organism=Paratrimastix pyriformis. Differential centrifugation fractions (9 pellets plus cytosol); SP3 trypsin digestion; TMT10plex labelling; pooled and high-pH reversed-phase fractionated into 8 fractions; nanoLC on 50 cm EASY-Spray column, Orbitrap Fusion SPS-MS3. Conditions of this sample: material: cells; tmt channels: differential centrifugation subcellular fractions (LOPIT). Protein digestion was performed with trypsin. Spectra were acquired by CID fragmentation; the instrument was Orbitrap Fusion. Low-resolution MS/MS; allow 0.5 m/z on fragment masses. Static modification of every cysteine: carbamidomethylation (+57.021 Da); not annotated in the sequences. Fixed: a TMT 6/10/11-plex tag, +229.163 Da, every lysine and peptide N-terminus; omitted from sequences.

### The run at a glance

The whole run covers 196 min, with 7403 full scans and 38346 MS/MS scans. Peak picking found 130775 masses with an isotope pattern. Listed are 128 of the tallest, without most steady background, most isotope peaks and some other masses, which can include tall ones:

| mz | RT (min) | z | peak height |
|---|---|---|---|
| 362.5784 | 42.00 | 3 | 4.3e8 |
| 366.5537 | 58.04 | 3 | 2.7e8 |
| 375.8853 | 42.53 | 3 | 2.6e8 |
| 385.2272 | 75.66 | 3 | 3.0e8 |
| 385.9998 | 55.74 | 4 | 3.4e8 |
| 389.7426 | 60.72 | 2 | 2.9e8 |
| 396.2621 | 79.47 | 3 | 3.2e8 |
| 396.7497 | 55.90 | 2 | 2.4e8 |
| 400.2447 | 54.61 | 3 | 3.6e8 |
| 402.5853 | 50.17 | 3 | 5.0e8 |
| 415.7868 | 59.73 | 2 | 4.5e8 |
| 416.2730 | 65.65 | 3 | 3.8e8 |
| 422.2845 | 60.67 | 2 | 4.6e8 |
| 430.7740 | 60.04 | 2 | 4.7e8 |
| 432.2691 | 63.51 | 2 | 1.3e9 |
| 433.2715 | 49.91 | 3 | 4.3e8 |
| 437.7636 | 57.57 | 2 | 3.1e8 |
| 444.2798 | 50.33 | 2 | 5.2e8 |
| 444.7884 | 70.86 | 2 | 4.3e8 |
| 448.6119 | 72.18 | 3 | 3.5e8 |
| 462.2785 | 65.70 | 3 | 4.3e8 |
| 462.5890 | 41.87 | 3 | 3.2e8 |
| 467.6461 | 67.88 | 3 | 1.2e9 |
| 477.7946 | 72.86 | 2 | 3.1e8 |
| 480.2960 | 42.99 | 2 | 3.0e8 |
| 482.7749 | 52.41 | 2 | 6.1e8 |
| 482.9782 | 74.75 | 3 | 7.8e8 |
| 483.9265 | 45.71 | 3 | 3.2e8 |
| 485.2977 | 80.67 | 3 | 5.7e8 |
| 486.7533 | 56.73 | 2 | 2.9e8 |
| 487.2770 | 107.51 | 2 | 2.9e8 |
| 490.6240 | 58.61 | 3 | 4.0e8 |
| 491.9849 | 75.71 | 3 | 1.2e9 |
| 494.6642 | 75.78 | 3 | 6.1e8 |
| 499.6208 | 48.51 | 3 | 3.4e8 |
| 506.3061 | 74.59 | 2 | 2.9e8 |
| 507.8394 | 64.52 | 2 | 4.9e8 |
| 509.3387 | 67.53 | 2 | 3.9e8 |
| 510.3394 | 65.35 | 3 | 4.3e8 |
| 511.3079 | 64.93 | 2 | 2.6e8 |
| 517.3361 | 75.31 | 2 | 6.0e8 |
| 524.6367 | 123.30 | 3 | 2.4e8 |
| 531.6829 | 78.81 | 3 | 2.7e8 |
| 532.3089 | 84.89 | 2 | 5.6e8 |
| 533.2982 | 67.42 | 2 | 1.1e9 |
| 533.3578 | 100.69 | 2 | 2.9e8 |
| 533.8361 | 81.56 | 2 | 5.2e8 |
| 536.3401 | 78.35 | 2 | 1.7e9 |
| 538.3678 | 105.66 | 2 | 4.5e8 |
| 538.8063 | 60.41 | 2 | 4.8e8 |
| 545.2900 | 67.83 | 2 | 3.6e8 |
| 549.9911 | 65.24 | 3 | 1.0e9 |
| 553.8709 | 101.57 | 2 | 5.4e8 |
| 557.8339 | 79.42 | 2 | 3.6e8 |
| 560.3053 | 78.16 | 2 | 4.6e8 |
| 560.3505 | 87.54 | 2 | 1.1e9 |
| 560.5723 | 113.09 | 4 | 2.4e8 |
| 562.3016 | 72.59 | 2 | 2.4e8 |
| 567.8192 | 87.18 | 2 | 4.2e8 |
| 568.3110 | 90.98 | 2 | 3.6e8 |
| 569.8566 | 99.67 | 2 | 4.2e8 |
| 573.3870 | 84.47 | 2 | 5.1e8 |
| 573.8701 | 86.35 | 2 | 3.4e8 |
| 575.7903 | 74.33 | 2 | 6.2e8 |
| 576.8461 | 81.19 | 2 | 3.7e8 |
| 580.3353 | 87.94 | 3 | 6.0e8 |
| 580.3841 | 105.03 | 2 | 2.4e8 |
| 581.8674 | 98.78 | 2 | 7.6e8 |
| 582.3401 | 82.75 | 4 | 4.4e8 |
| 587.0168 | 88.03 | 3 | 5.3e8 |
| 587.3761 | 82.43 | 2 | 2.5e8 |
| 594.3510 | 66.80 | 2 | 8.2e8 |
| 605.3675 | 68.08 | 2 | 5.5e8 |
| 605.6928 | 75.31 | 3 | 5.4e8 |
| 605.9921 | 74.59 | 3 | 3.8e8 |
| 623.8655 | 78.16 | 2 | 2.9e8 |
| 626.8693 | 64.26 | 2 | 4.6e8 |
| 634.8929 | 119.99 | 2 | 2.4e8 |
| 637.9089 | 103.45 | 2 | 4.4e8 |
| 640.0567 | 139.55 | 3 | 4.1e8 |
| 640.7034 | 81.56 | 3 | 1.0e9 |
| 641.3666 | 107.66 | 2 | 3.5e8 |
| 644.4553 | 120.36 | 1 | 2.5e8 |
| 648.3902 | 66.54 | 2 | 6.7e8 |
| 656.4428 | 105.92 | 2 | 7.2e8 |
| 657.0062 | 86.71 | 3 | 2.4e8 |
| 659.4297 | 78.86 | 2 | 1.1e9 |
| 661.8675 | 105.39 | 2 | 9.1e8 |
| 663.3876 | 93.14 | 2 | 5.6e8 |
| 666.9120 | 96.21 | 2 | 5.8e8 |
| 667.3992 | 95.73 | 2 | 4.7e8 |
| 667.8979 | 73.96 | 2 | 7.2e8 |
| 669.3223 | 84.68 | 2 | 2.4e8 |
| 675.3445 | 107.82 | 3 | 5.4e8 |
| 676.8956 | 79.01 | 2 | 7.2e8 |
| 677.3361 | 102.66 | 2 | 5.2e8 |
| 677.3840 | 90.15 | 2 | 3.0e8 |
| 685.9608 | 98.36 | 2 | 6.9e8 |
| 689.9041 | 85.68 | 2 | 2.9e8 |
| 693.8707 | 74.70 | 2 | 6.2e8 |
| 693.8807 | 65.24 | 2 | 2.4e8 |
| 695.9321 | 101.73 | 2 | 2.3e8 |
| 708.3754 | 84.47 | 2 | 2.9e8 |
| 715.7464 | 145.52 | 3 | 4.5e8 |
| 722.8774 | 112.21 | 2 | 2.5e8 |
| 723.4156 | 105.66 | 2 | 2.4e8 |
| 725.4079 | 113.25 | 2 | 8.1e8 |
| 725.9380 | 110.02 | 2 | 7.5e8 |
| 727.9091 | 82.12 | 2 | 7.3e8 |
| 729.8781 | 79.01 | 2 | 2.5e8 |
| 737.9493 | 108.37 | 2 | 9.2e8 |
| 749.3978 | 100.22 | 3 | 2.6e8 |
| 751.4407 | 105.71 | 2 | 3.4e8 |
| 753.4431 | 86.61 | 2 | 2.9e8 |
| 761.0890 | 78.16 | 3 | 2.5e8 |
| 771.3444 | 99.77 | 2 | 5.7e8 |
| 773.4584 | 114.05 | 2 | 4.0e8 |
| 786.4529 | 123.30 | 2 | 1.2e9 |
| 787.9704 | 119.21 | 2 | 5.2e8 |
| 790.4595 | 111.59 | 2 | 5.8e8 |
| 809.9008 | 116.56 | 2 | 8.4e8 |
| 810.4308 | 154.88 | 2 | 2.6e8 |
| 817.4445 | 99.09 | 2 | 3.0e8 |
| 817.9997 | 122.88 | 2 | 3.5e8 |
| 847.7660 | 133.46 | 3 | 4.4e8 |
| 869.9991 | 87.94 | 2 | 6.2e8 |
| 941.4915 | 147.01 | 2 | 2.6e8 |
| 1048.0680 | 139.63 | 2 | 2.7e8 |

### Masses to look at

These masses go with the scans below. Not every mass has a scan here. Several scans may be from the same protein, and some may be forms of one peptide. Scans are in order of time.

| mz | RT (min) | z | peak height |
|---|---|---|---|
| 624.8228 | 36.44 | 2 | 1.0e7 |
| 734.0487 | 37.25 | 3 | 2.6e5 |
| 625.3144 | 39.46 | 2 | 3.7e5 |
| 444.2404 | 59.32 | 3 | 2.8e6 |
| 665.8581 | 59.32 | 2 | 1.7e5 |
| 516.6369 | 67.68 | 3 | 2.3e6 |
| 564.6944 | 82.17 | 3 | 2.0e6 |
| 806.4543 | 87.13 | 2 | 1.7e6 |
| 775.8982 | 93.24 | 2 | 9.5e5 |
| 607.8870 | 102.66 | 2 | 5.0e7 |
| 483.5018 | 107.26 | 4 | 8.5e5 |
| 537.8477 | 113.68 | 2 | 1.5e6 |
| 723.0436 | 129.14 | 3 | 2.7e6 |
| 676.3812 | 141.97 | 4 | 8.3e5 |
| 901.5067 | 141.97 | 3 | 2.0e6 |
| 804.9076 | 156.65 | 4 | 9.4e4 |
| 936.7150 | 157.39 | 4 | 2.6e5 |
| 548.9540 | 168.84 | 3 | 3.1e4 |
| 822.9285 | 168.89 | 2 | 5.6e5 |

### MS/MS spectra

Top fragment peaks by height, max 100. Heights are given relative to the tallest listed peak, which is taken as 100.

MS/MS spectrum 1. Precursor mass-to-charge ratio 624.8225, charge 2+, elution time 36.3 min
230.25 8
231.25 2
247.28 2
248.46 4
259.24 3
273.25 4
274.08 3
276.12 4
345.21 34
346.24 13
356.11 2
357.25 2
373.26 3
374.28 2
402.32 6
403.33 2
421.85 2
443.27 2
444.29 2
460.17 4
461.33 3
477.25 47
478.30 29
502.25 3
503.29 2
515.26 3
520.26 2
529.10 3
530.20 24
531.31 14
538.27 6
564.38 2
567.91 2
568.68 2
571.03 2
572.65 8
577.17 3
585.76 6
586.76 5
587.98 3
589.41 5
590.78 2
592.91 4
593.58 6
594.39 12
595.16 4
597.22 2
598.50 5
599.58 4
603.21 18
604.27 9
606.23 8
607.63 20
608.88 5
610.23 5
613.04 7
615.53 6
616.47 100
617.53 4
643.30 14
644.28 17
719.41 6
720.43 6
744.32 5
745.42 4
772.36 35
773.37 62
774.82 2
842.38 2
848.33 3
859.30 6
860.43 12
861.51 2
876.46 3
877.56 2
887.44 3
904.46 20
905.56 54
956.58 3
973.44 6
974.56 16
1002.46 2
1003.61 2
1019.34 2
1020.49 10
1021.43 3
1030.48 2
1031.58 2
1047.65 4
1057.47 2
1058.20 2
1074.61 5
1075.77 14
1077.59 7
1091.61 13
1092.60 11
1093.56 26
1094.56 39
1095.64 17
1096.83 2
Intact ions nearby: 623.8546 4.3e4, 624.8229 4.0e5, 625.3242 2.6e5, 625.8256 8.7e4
Explained peaks: 276.12 = y(2) | 477.25 = y(4) | 606.23 = y(5) | 719.41 = y(6) | 904.46 = y(8) | 345.21 = b(1) | 402.32 = b(2) | 530.20 = b(3) | 643.30 = b(4) | 772.36 = b(5) | 973.44 = b(7) | 1074.61 = b(8) | 373.26 = y(3)-NH3 | 460.17 = y(4)-NH3 | 887.44 = y(8)-NH3 | 842.38 = b(6)-NH3 | 1057.47 = b(8)-NH3 | 502.25 = a(3) | 403.33 = b(2)+i
Best hit: DGQIESNTR - very strong, 99%
From: Phosphoglycerate kinase (PGK, A0SNX2)

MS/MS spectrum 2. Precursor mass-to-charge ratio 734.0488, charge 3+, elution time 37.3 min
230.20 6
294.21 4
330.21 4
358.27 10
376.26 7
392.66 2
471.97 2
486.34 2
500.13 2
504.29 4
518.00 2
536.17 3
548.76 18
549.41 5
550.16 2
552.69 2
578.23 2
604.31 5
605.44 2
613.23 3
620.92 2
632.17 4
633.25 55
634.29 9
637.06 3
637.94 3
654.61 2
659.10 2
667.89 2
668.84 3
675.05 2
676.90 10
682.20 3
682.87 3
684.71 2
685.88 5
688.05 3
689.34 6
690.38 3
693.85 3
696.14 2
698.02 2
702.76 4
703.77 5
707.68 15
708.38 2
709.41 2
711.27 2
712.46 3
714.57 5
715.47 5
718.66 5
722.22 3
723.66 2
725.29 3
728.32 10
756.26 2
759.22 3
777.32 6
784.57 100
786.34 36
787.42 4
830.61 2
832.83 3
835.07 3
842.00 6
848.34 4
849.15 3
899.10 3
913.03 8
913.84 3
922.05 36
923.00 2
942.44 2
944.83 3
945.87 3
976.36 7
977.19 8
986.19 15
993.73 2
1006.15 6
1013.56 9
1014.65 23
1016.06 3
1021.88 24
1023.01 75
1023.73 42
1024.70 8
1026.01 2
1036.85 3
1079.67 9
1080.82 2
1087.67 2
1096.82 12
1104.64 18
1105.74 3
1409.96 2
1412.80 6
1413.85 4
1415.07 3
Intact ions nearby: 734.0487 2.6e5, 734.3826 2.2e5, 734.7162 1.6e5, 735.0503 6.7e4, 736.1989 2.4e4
Explained peaks: 376.26 = y(1) | 504.29 = y(2) | 689.34 = y(4) | 786.34 = y(5) | 1096.82 = y(8) | 548.76 = y(8)^2 | 676.90 = y(10)^2 | 712.46 = y(11)^2 | 784.57 = y(13)^2 | 842.00 = y(14)^2 | 922.05 = y(15)^2 | 633.25 = b(3) | 777.32 = b(5) | 848.34 = b(6) | 976.36 = b(7) | 1104.64 = b(8) | 707.68 = b(11)^2 | 1079.67 = y(8)-NH3 | 330.21 = a(1) | 358.27 = b(1) or y(1)-H2O | 913.03 = b(15)^2 or y(15)-H2O^2 | 728.32 = parent-H2O^3 | 634.29 = b(3)+i | 787.42 = y(5)+i | 1080.82 = y(8)-NH3+i | 1105.74 = b(8)+i
Best hit: QCDGSAQQPGRPGQQK - very strong, 99%
From: DNA replication licensing factor MCM5 (PAPYR_8295, A0ABQ8UED9)

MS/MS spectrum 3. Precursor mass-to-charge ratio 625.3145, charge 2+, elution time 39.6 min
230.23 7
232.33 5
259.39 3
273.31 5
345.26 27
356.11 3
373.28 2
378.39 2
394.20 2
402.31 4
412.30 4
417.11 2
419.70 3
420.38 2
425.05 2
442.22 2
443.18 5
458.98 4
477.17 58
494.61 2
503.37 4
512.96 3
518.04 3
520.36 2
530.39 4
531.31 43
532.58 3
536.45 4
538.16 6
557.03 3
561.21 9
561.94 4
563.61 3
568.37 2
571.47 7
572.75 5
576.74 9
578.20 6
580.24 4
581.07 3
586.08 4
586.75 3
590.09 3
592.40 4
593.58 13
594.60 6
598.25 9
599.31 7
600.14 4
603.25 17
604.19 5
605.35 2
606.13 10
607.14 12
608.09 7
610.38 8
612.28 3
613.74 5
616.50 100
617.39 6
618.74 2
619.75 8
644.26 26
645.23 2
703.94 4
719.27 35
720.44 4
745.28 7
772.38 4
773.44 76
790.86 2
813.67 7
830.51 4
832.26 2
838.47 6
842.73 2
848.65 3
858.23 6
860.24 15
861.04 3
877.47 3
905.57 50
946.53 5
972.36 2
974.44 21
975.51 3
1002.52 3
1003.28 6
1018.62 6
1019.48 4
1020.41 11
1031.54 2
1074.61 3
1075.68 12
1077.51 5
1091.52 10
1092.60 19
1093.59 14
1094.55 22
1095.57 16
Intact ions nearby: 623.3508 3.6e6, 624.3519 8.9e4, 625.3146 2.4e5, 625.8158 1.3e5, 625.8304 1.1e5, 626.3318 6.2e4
Relative to scan 1, the neutral mass is about 0.98 Da heavier. Shared peaks include scan 1's b(1), b(2), y(4), y(5) and y(6).
Explained peaks: 477.17 = y(4) | 606.13 = y(5) | 719.27 = y(6) | 905.57 = y(8) | 345.26 = b(1) | 402.31 = b(2) | 531.31 = b(3) | 644.26 = b(4) | 773.44 = b(5) | 860.24 = b(6) | 974.44 = b(7) | 1075.68 = b(8) | 616.50 = parent-H2O^2 | 645.23 = b(4)+i | 720.44 = y(6)+i | 861.04 = b(6)+i | 975.51 = b(7)+i
Best hit: DGQ[Deamidated]IESNTR - very strong, 99%
From: Phosphoglycerate kinase (PGK, A0SNX2)

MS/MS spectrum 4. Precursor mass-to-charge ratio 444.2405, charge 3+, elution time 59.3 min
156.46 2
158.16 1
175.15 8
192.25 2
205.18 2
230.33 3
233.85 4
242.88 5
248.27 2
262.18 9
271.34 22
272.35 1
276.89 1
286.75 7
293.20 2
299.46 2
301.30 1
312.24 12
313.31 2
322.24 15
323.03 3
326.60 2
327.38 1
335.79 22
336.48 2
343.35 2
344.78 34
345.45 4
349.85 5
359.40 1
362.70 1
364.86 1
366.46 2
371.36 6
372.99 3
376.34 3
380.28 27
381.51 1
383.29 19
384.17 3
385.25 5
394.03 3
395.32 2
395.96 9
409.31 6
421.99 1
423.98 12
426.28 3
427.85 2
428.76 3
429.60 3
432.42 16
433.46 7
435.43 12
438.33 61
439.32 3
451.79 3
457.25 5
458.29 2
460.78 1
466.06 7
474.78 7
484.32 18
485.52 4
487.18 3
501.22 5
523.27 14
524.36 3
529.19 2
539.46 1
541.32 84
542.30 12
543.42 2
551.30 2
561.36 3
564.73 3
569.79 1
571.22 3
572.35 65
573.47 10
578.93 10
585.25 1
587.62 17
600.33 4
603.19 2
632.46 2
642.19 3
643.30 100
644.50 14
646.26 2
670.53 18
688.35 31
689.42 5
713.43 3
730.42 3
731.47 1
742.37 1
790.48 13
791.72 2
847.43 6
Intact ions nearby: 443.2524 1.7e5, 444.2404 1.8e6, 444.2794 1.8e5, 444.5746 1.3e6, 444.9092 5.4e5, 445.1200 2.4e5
Explained peaks: 175.15 = y(1) | 312.24 = y(2) | 383.29 = y(3) | 484.32 = y(4) | 541.32 = y(5) | 271.34 = y(5)^2 | 688.35 = y(6) | 344.78 = y(6)^2 | 380.28 = y(7)^2 | 343.35 = b(1) | 457.25 = b(2) | 572.35 = b(3) | 643.30 = b(4) | 322.24 = b(4)^2 | 790.48 = b(5) | 395.96 = b(5)^2 | 847.43 = b(6) | 474.78 = b(7)^2 | 578.93 = b(9)^2 | 523.27 = y(5)-H2O | 262.18 = y(5)-H2O^2 | 335.79 = y(6)-H2O^2 | 384.17 = y(3)+i | 458.29 = b(2)+i | 485.52 = y(4)+i | 524.36 = y(5)-H2O+i | 542.30 = y(5)+i | 573.47 = b(3)+i | 644.50 = b(4)+i | 689.42 = y(6)+i
Best hit: INDAFGTAHR - very strong, 99%
From: Phosphoglycerate kinase (PGK, A0SNX2)

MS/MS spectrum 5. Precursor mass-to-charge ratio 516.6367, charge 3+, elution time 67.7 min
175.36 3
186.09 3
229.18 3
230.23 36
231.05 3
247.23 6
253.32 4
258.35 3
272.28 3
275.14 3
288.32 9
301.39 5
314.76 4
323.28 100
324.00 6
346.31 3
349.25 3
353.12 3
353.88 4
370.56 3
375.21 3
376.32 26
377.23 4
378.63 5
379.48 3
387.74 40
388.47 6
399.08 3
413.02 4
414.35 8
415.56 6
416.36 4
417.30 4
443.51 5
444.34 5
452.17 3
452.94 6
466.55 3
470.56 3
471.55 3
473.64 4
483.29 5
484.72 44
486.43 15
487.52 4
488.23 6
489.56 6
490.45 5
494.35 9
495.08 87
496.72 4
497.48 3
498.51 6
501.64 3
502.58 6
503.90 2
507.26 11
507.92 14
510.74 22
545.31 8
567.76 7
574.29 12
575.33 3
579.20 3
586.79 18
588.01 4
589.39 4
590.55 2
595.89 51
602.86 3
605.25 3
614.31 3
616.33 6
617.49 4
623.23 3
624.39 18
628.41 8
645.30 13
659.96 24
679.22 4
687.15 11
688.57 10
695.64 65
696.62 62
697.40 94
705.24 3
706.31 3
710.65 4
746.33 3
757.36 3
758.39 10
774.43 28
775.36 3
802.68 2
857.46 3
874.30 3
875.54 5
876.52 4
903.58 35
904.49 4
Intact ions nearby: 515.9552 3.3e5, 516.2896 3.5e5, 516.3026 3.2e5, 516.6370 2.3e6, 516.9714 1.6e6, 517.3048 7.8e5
Explained peaks: 376.32 = y(1) | 903.58 = y(5) | 624.39 = y(8)^2 | 414.35 = b(2) | 574.29 = b(3) | 323.28 = b(4)^2 | 586.79 = b(8)^2 | 387.74 = y(4)^2 or b(5)^2 | 645.30 = b(4) or y(3) | 774.43 = b(5) or y(4) | 510.74 = parent-H2O^3 | 377.23 = y(1)+i | 575.33 = b(3)+i | 904.49 = y(5)+i
Best hit: AICAEELRK - very strong, 99%
From: Phosphoglycerate kinase (PGK, A0SNX2)

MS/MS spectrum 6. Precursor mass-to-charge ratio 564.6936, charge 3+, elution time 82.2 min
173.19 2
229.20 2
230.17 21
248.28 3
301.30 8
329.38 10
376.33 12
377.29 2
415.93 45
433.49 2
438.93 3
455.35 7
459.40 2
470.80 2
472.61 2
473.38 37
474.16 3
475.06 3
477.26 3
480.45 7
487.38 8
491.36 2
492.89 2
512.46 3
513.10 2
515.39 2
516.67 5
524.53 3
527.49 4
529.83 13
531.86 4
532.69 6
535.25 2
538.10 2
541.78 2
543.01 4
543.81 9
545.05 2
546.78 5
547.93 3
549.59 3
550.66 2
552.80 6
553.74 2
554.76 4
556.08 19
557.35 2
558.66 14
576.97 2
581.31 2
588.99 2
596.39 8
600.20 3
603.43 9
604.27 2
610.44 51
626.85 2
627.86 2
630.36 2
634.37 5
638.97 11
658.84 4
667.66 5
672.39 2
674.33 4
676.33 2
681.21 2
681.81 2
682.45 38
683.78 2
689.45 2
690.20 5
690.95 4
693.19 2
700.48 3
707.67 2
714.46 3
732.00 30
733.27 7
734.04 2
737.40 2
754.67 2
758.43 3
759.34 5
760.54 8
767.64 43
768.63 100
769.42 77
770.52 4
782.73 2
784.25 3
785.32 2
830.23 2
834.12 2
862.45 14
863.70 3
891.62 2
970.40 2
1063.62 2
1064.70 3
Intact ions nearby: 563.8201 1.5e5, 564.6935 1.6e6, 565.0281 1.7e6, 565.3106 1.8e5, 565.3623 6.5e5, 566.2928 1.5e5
Explained peaks: 376.33 = y(1) | 473.38 = y(2) | 415.93 = y(3)^2 | 480.45 = y(4)^2 | 529.83 = y(5)^2 | 603.43 = y(6)^2 | 638.97 = y(7)^2 | 682.45 = y(8)^2 | 329.38 = b(1) | 487.38 = b(3) | 634.37 = b(4) | 862.45 = b(6) | 610.44 = b(7)^2 | 301.30 = a(1) | 459.40 = a(3) | 558.66 = parent-H2O^3 | 377.29 = y(1)+i
Best hit: VSAFVEKPK - very strong, 99%
From: glucose-1-phosphate adenylyltransferase (PAPYR_8959, A0ABQ8U9J9)

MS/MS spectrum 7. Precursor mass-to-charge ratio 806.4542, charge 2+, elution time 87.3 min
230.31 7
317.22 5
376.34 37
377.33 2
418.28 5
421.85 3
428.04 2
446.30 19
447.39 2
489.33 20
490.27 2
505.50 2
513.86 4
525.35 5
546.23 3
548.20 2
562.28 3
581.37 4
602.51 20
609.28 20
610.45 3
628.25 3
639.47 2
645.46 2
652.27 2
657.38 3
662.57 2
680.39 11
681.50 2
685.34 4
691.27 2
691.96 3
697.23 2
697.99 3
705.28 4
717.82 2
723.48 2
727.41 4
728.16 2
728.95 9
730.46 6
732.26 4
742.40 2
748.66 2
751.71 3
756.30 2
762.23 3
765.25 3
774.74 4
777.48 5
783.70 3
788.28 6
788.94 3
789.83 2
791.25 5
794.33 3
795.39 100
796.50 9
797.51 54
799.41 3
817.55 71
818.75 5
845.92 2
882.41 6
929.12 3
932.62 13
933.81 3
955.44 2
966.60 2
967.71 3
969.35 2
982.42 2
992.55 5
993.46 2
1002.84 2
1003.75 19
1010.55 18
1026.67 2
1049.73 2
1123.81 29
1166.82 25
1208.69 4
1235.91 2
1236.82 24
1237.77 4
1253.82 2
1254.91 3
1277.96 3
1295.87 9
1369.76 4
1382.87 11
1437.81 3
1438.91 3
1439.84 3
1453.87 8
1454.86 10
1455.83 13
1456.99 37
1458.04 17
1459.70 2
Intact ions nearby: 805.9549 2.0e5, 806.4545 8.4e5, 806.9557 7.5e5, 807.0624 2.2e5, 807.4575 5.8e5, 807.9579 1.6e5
Explained peaks: 376.34 = y(1) | 489.33 = y(2) | 602.51 = y(3) | 730.46 = y(4) | 817.55 = y(5) | 932.62 = y(6) | 1003.75 = y(7) | 1166.82 = y(8) | 1295.87 = y(9) | 317.22 = b(1) | 446.30 = b(2) | 609.28 = b(3) | 680.39 = b(4) | 795.39 = b(5) | 882.41 = b(6) | 1010.55 = b(7) | 1236.82 = b(9) | 777.48 = b(5)-H2O | 992.55 = b(7)-H2O | 418.28 = a(2) | 581.37 = a(3) | 1208.69 = a(9) | 797.51 = parent-H2O^2 | 377.33 = y(1)+i | 447.39 = b(2)+i | 490.27 = y(2)+i | 610.45 = b(3)+i | 681.50 = b(4)+i | 796.50 = b(5)+i | 818.75 = y(5)+i | 933.81 = y(6)+i | 1237.77 = b(9)+i
Best hit: SEYADSQLLK - very strong, 99%
From: DNA replication licensing factor MCM5 (PAPYR_8295, A0ABQ8UED9)

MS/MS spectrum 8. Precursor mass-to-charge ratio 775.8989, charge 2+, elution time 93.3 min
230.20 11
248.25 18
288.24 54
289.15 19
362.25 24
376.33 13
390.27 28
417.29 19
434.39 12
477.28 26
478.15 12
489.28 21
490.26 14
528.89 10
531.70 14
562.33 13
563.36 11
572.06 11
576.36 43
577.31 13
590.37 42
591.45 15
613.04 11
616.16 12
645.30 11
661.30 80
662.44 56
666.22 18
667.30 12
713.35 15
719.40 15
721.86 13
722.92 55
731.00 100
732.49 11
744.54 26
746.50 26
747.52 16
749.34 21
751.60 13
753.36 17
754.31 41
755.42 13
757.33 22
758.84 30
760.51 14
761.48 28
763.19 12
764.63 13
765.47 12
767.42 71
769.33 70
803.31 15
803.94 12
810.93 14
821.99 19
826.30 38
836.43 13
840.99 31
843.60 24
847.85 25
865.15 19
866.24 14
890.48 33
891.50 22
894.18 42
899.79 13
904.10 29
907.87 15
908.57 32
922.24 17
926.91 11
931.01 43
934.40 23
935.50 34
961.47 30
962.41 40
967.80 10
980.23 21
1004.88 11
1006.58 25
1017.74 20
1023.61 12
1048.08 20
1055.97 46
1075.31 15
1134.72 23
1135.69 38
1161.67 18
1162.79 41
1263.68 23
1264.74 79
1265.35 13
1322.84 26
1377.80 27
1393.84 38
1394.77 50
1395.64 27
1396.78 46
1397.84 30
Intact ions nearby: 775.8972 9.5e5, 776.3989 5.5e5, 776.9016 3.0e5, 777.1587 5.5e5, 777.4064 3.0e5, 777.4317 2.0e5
Explained peaks: 288.24 = y(2) | 417.29 = y(3) | 890.48 = y(7) | 961.47 = y(8) | 1161.67 = y(10) | 390.27 = b(1) | 477.28 = b(2) | 590.37 = b(3) | 661.30 = b(4) | 934.40 = b(6) | 1134.72 = b(8) | 1263.68 = b(9) | 362.25 = a(1) | 562.33 = a(3) | 591.45 = b(3)+i | 891.50 = y(7)+i
Best hit: CSLAICAEELR - very strong, 98%
From: Phosphoglycerate kinase (PGK, A0SNX2)

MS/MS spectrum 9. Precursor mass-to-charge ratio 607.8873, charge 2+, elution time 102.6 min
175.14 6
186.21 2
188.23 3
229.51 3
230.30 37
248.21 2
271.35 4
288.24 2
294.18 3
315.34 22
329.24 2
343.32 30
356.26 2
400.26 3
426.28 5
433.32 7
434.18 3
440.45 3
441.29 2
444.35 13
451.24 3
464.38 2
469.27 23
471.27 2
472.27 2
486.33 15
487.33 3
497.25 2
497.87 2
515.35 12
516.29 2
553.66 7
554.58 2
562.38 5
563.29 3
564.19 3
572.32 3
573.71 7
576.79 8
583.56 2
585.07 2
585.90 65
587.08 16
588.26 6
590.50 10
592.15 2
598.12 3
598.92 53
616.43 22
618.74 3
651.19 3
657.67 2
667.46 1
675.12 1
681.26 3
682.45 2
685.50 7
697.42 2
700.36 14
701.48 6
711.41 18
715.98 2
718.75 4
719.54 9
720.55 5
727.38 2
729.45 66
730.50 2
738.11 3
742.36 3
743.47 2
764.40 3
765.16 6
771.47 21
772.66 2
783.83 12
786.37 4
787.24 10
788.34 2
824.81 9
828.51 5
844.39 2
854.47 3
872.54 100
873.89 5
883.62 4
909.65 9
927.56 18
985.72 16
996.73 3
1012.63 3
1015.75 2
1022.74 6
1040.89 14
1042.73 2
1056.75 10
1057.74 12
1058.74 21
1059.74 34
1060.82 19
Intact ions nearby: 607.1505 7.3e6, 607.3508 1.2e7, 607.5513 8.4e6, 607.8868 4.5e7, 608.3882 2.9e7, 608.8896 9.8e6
Explained peaks: 175.14 = y(1) | 288.24 = y(2) | 486.33 = y(4) | 700.36 = y(6) | 771.47 = y(7) | 872.54 = y(8) | 343.32 = b(1) | 444.35 = b(2) | 515.35 = b(3) | 616.43 = b(4) | 729.45 = b(5) | 927.56 = b(7) | 469.27 = y(4)-NH3 | 854.47 = y(8)-H2O | 426.28 = b(2)-H2O | 711.41 = b(5)-H2O | 909.65 = b(7)-H2O | 1022.74 = b(8)-H2O | 315.34 = a(1) | 1012.63 = a(8) | 598.92 = parent-H2O^2 | 516.29 = b(3)+i | 730.50 = b(5)+i | 772.66 = y(7)+i
Best hit: ITATLPTLR - very strong, 99%
From: Phosphoglycerate kinase (PGK, A0SNX2)

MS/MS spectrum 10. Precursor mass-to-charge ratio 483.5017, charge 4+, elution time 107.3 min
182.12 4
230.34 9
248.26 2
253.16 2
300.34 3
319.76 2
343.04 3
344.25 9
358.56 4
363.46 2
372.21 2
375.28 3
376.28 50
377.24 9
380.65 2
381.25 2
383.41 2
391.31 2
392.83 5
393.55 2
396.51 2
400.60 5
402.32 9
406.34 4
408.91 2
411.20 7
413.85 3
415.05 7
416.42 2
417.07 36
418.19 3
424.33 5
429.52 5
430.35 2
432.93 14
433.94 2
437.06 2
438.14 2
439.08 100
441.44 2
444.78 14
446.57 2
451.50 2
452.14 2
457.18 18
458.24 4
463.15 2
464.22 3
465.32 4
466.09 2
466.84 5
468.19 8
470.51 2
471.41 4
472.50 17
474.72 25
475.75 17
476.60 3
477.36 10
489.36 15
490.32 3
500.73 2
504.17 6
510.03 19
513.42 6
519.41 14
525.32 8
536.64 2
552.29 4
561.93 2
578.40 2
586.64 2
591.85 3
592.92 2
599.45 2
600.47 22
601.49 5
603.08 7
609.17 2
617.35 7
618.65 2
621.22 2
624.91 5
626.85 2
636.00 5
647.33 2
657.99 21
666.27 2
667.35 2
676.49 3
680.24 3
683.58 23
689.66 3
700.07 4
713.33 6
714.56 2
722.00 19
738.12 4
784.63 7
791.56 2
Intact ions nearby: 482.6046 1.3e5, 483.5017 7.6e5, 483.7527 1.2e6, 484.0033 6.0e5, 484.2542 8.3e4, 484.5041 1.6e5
Explained peaks: none
Best hit: unidentified

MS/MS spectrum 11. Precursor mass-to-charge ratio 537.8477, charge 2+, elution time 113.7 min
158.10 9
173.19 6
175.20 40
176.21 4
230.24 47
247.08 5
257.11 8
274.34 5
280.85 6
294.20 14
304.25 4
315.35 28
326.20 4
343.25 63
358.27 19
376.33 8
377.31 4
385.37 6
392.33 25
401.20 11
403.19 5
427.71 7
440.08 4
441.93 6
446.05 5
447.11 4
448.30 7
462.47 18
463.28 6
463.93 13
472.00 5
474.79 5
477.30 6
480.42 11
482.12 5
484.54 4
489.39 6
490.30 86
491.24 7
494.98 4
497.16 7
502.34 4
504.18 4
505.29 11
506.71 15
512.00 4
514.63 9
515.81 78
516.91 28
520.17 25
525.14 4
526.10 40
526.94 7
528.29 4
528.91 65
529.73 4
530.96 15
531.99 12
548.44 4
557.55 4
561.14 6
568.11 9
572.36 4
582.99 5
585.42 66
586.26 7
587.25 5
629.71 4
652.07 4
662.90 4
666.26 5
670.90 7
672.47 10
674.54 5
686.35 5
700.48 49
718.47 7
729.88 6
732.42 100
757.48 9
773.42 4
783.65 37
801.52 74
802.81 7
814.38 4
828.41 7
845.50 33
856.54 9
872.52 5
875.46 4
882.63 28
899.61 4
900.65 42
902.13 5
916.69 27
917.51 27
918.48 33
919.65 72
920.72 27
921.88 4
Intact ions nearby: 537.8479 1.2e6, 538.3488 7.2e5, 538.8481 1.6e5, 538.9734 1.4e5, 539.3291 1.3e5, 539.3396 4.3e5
Explained peaks: 175.20 = y(1) | 274.34 = y(2) | 585.42 = y(5) | 732.42 = y(6) | 343.25 = b(1) | 490.30 = b(2) | 700.48 = b(4) | 801.52 = b(5) | 900.65 = b(6) | 158.10 = y(1)-NH3 | 257.11 = y(2)-NH3 | 358.27 = y(3)-NH3 | 882.63 = b(6)-H2O | 315.35 = a(1) | 462.47 = a(2) | 672.47 = a(4) | 528.91 = parent-H2O^2 | 491.24 = b(2)+i | 586.26 = y(5)+i
Best hit: LFPLTVR - moderate, 75%
From: glucose-1-phosphate adenylyltransferase (PAPYR_8959, A0ABQ8U9J9), if the peptide is right

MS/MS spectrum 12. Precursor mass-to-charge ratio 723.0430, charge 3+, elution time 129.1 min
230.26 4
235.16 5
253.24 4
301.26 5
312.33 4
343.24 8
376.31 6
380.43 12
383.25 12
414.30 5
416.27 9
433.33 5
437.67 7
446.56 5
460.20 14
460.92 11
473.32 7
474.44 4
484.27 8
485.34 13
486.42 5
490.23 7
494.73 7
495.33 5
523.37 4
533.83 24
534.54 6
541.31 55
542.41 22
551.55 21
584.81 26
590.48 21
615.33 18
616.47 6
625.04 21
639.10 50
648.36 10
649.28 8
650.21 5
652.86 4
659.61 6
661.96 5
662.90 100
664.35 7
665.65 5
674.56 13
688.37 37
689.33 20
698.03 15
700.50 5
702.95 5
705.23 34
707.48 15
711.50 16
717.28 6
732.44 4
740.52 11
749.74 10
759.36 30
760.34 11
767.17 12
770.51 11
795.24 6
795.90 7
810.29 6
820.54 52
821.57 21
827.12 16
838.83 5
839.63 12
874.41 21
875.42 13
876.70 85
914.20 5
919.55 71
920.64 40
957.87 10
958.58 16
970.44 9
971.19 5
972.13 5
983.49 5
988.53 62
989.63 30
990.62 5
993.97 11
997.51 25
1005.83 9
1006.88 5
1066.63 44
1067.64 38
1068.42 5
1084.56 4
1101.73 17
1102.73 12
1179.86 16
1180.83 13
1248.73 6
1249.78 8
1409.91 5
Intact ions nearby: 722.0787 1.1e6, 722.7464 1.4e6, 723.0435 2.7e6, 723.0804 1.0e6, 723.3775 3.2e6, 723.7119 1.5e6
Relative to scan 4, this peptide measures about 836.41 Da heavier. Shared peaks include scan 4's b(1), y(2), y(3), y(4), y(5), y(6) and y(7)^2. Moved by the same mass, divided by the ion's charge: scan 4's b(4)^2 to 740.52 (b(12)^2 here).
Explained peaks: 312.33 = y(2) | 383.25 = y(3) | 484.27 = y(4) | 541.31 = y(5) | 688.37 = y(6) | 759.36 = y(7) | 380.43 = y(7)^2 | 874.41 = y(8) | 988.53 = y(9) | 494.73 = y(9)^2 | 551.55 = y(10)^2 | 1248.73 = y(11) | 625.04 = y(11)^2 | 674.56 = y(12)^2 | 343.24 = b(1) | 414.30 = b(2) | 485.34 = b(3) | 648.36 = b(4) | 820.54 = b(6) | 919.55 = b(7) | 1066.63 = b(8) | 533.83 = b(8)^2 | 590.48 = b(9)^2 | 705.23 = b(11)^2 | 740.52 = b(12)^2 | 523.37 = y(5)-H2O | 970.44 = y(9)-H2O | 1084.56 = y(10)-NH3 | 486.42 = b(3)+i | 542.41 = y(5)+i | 689.33 = y(6)+i | 821.57 = b(6)+i | 875.42 = y(8)+i | 920.64 = b(7)+i | 989.63 = y(9)+i
Best hit: LAAYGDVFINDAFGTAHR - very strong, 99%
From: Phosphoglycerate kinase (PGK, A0SNX2)

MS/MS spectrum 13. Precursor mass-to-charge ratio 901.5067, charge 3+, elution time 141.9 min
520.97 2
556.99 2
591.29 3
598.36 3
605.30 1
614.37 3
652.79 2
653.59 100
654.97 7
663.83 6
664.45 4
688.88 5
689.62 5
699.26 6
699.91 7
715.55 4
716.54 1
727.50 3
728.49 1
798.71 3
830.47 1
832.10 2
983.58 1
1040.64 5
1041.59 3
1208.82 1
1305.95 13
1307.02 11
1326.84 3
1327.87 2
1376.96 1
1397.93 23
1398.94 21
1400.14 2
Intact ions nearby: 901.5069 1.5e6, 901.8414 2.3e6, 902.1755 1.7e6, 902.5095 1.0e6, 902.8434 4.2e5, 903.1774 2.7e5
Explained peaks: 715.55 = y(4) | 1040.64 = y(7) | 520.97 = y(7)^2 | 1208.82 = y(9) | 1305.95 = y(10) | 653.59 = y(10)^2 | 1376.96 = y(11) | 688.88 = y(11)^2 | 598.36 = b(4) | 727.50 = b(5) | 798.71 = b(6) | 983.58 = b(8) | 1326.84 = b(11) | 1397.93 = b(12) | 832.10 = b(15)^2 | 654.97 = b(11)-H2O^2 | 716.54 = y(4)+i | 728.49 = b(5)+i | 1041.59 = y(7)+i | 1307.02 = y(10)+i | 1327.87 = b(11)+i | 1398.94 = b(12)+i
Best hit: LAAIEAGQEDVAPPAPLDPLEK - strong, 90%
From: Uncharacterized protein (PAPYR_6005, A0ABQ8UGD1)

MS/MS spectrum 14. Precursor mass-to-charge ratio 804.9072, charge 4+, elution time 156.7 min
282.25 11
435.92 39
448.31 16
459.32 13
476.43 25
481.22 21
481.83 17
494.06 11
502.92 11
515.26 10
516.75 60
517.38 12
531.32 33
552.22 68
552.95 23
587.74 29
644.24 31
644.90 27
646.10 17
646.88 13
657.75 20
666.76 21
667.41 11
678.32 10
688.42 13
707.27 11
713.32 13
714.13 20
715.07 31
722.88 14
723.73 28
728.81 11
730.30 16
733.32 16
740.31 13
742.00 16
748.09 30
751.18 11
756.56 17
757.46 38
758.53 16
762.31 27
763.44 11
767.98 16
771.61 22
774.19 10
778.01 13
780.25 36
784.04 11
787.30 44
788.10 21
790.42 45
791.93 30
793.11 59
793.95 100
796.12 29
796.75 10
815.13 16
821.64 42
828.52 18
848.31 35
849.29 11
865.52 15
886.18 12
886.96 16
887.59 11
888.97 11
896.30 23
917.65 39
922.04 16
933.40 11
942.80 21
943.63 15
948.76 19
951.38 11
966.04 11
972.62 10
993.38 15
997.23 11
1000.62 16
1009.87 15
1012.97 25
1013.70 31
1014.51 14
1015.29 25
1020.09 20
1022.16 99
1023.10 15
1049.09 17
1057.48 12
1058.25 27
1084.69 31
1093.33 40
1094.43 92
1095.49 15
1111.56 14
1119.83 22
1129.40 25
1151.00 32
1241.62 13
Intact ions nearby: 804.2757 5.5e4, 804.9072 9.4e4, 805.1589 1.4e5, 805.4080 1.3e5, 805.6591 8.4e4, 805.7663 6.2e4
Explained peaks: 531.32 = y(4) | 644.24 = y(5) | 757.46 = y(6) | 917.65 = y(7) | 1022.16 = y(18)^2 | 1057.48 = y(19)^2 | 1093.33 = y(20)^2 | 790.42 = y(22)^3 | 476.43 = b(2) | 688.42 = b(4) | 848.31 = b(5) | 1094.43 = b(19)^2 | 1151.00 = b(20)^2 | 448.31 = a(2) | 758.53 = y(6)+i | 849.29 = b(5)+i
Best hit: FVPDCLAAAGTIESMHAGEICLLENLR - very strong, 99%
From: Phosphoglycerate kinase (PGK, A0SNX2)

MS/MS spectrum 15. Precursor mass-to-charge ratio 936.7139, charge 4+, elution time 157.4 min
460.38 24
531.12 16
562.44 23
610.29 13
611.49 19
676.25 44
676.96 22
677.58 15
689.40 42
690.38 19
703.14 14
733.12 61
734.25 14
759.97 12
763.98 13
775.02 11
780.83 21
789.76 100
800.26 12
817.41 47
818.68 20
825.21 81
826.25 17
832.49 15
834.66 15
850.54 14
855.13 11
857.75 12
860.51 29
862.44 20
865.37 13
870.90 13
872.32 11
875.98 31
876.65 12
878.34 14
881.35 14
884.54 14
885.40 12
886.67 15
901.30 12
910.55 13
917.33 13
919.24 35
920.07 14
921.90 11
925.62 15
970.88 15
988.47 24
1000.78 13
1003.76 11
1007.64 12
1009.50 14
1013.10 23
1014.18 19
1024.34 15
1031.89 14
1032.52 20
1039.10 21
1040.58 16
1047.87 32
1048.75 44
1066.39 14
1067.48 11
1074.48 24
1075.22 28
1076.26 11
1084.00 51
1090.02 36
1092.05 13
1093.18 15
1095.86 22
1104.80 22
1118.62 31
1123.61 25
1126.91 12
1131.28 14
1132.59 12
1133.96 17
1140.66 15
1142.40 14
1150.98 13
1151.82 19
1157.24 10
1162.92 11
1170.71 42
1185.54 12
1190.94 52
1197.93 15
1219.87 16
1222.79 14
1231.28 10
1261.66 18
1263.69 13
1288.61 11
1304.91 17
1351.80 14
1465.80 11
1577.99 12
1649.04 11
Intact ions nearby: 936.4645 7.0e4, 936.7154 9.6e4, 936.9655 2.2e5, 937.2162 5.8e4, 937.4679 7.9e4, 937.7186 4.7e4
Explained peaks: 460.38 = y(4) | 689.40 = y(7) | 817.41 = y(8) | 1118.62 = y(10) | 884.54 = y(16)^2 | 1047.87 = y(19)^2 | 1084.00 = y(20)^2 | 1009.50 = b(6) | 1123.61 = b(8) | 1351.80 = b(10) | 733.12 = b(11)^2 | 825.21 = b(13)^2 | 1104.80 = b(18)-H2O^2 | 690.38 = y(7)+i
Best hit: FDQFNQGGVEILAAQQSYLGQTWDQGTADAVR picked at isotope +1 - strong, 90%
From: glucose-1-phosphate adenylyltransferase (PAPYR_8959, A0ABQ8U9J9)

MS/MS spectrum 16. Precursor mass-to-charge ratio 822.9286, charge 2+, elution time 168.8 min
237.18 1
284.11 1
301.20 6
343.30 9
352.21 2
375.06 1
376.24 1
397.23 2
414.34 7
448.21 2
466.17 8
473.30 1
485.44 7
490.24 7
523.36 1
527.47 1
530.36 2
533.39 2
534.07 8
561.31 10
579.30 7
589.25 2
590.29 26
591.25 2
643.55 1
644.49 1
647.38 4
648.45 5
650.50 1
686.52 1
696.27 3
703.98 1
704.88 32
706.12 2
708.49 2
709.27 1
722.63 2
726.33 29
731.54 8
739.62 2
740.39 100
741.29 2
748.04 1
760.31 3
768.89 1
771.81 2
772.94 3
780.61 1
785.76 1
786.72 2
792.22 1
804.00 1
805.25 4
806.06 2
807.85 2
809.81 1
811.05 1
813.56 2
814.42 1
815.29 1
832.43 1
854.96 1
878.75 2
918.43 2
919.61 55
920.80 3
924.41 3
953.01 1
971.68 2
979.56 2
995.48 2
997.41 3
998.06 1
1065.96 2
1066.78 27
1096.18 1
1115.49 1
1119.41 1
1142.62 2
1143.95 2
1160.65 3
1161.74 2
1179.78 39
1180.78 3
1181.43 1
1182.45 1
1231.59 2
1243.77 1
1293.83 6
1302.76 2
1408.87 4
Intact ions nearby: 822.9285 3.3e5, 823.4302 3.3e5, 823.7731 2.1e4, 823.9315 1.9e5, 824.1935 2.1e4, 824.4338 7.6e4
Compared with scan 12, the neutral mass is about 522.26 Da lighter. Recurring here: scan 12's b(1), b(2), b(3), b(4), b(7) and b(8). Moved by the same mass: that scan's y(9) to 466.17 (y(4) here), y(11) to 726.33 (y(6) here).
Explained peaks: 466.17 = y(4) | 579.30 = y(5) | 726.33 = y(6) | 997.41 = y(9) | 1160.65 = y(10) | 1231.59 = y(11) | 1302.76 = y(12) | 343.30 = b(1) | 414.34 = b(2) | 485.44 = b(3) | 648.45 = b(4) | 919.61 = b(7) | 1066.78 = b(8) | 1179.78 = b(9) | 1293.83 = b(10) | 1408.87 = b(11) | 448.21 = y(4)-H2O | 561.31 = y(5)-H2O | 708.49 = y(6)-H2O | 920.80 = b(7)+i | 1180.78 = b(9)+i
Best hit: LAAYGDVFINDAF - very strong, 99%
From: Phosphoglycerate kinase (PGK, A0SNX2)

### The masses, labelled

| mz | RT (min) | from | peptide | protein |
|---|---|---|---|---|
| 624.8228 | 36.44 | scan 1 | DGQIESNTR | PGK |
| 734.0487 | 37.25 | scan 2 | QCDGSAQQPGRPGQQK | DNA replication licensing factor MCM5 (A0ABQ8UED9) |
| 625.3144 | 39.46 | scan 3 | DGQ[Deamidated]IESNTR | PGK |
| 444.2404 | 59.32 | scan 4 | INDAFGTAHR | PGK |
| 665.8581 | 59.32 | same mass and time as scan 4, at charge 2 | INDAFGTAHR | PGK |
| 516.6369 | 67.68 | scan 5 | AICAEELRK | PGK |
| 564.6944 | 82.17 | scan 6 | VSAFVEKPK | glucose-1-phosphate adenylyltransferase (A0ABQ8U9J9) |
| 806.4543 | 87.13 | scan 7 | SEYADSQLLK | DNA replication licensing factor MCM5 (A0ABQ8UED9) |
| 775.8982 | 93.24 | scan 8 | CSLAICAEELR | PGK |
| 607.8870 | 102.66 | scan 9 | ITATLPTLR | PGK |
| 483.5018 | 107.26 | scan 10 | unknown | - |
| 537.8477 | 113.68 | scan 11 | LFPLTVR (uncertain) | glucose-1-phosphate adenylyltransferase (A0ABQ8U9J9), if the peptide is right |
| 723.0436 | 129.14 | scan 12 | LAAYGDVFINDAFGTAHR | PGK |
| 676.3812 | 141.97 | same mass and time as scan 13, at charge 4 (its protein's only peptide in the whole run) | LAAIEAGQEDVAPPAPLDPLEK | Uncharacterized protein (A0ABQ8UGD1) (rests on one peptide) |
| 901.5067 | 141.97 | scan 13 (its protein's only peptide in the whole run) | LAAIEAGQEDVAPPAPLDPLEK | Uncharacterized protein (A0ABQ8UGD1) (rests on one peptide) |
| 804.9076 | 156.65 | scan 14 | FVPDCLAAAGTIESMHAGEICLLENLR | PGK |
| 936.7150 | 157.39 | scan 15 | FDQFNQGGVEILAAQQSYLGQTWDQGTADAVR picked at isotope +1 | glucose-1-phosphate adenylyltransferase (A0ABQ8U9J9) |
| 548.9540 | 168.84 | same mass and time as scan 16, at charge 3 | LAAYGDVFINDAF | PGK |
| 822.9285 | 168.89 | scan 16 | LAAYGDVFINDAF | PGK |

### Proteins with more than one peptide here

- Scans 1, 3, 4, 5, 8, 9, 12, 14 and 16: 8 peptides of Phosphoglycerate kinase (PGK, A0SNX2). These scans cover residues 28-45, 72-83, 92-118 and 134-151 of its 401 residues.
- Scans 2 and 7: 2 peptides of DNA replication licensing factor MCM5 (PAPYR_8295, A0ABQ8UED9). These scans cover residues 183-198 and 211-220 of its 251 residues.
- Scans 6 and 15: 2 peptides of glucose-1-phosphate adenylyltransferase (PAPYR_8959, A0ABQ8U9J9). These scans cover residues 78-109 and 177-185 of its 747 residues. Scan 11 may belong here too.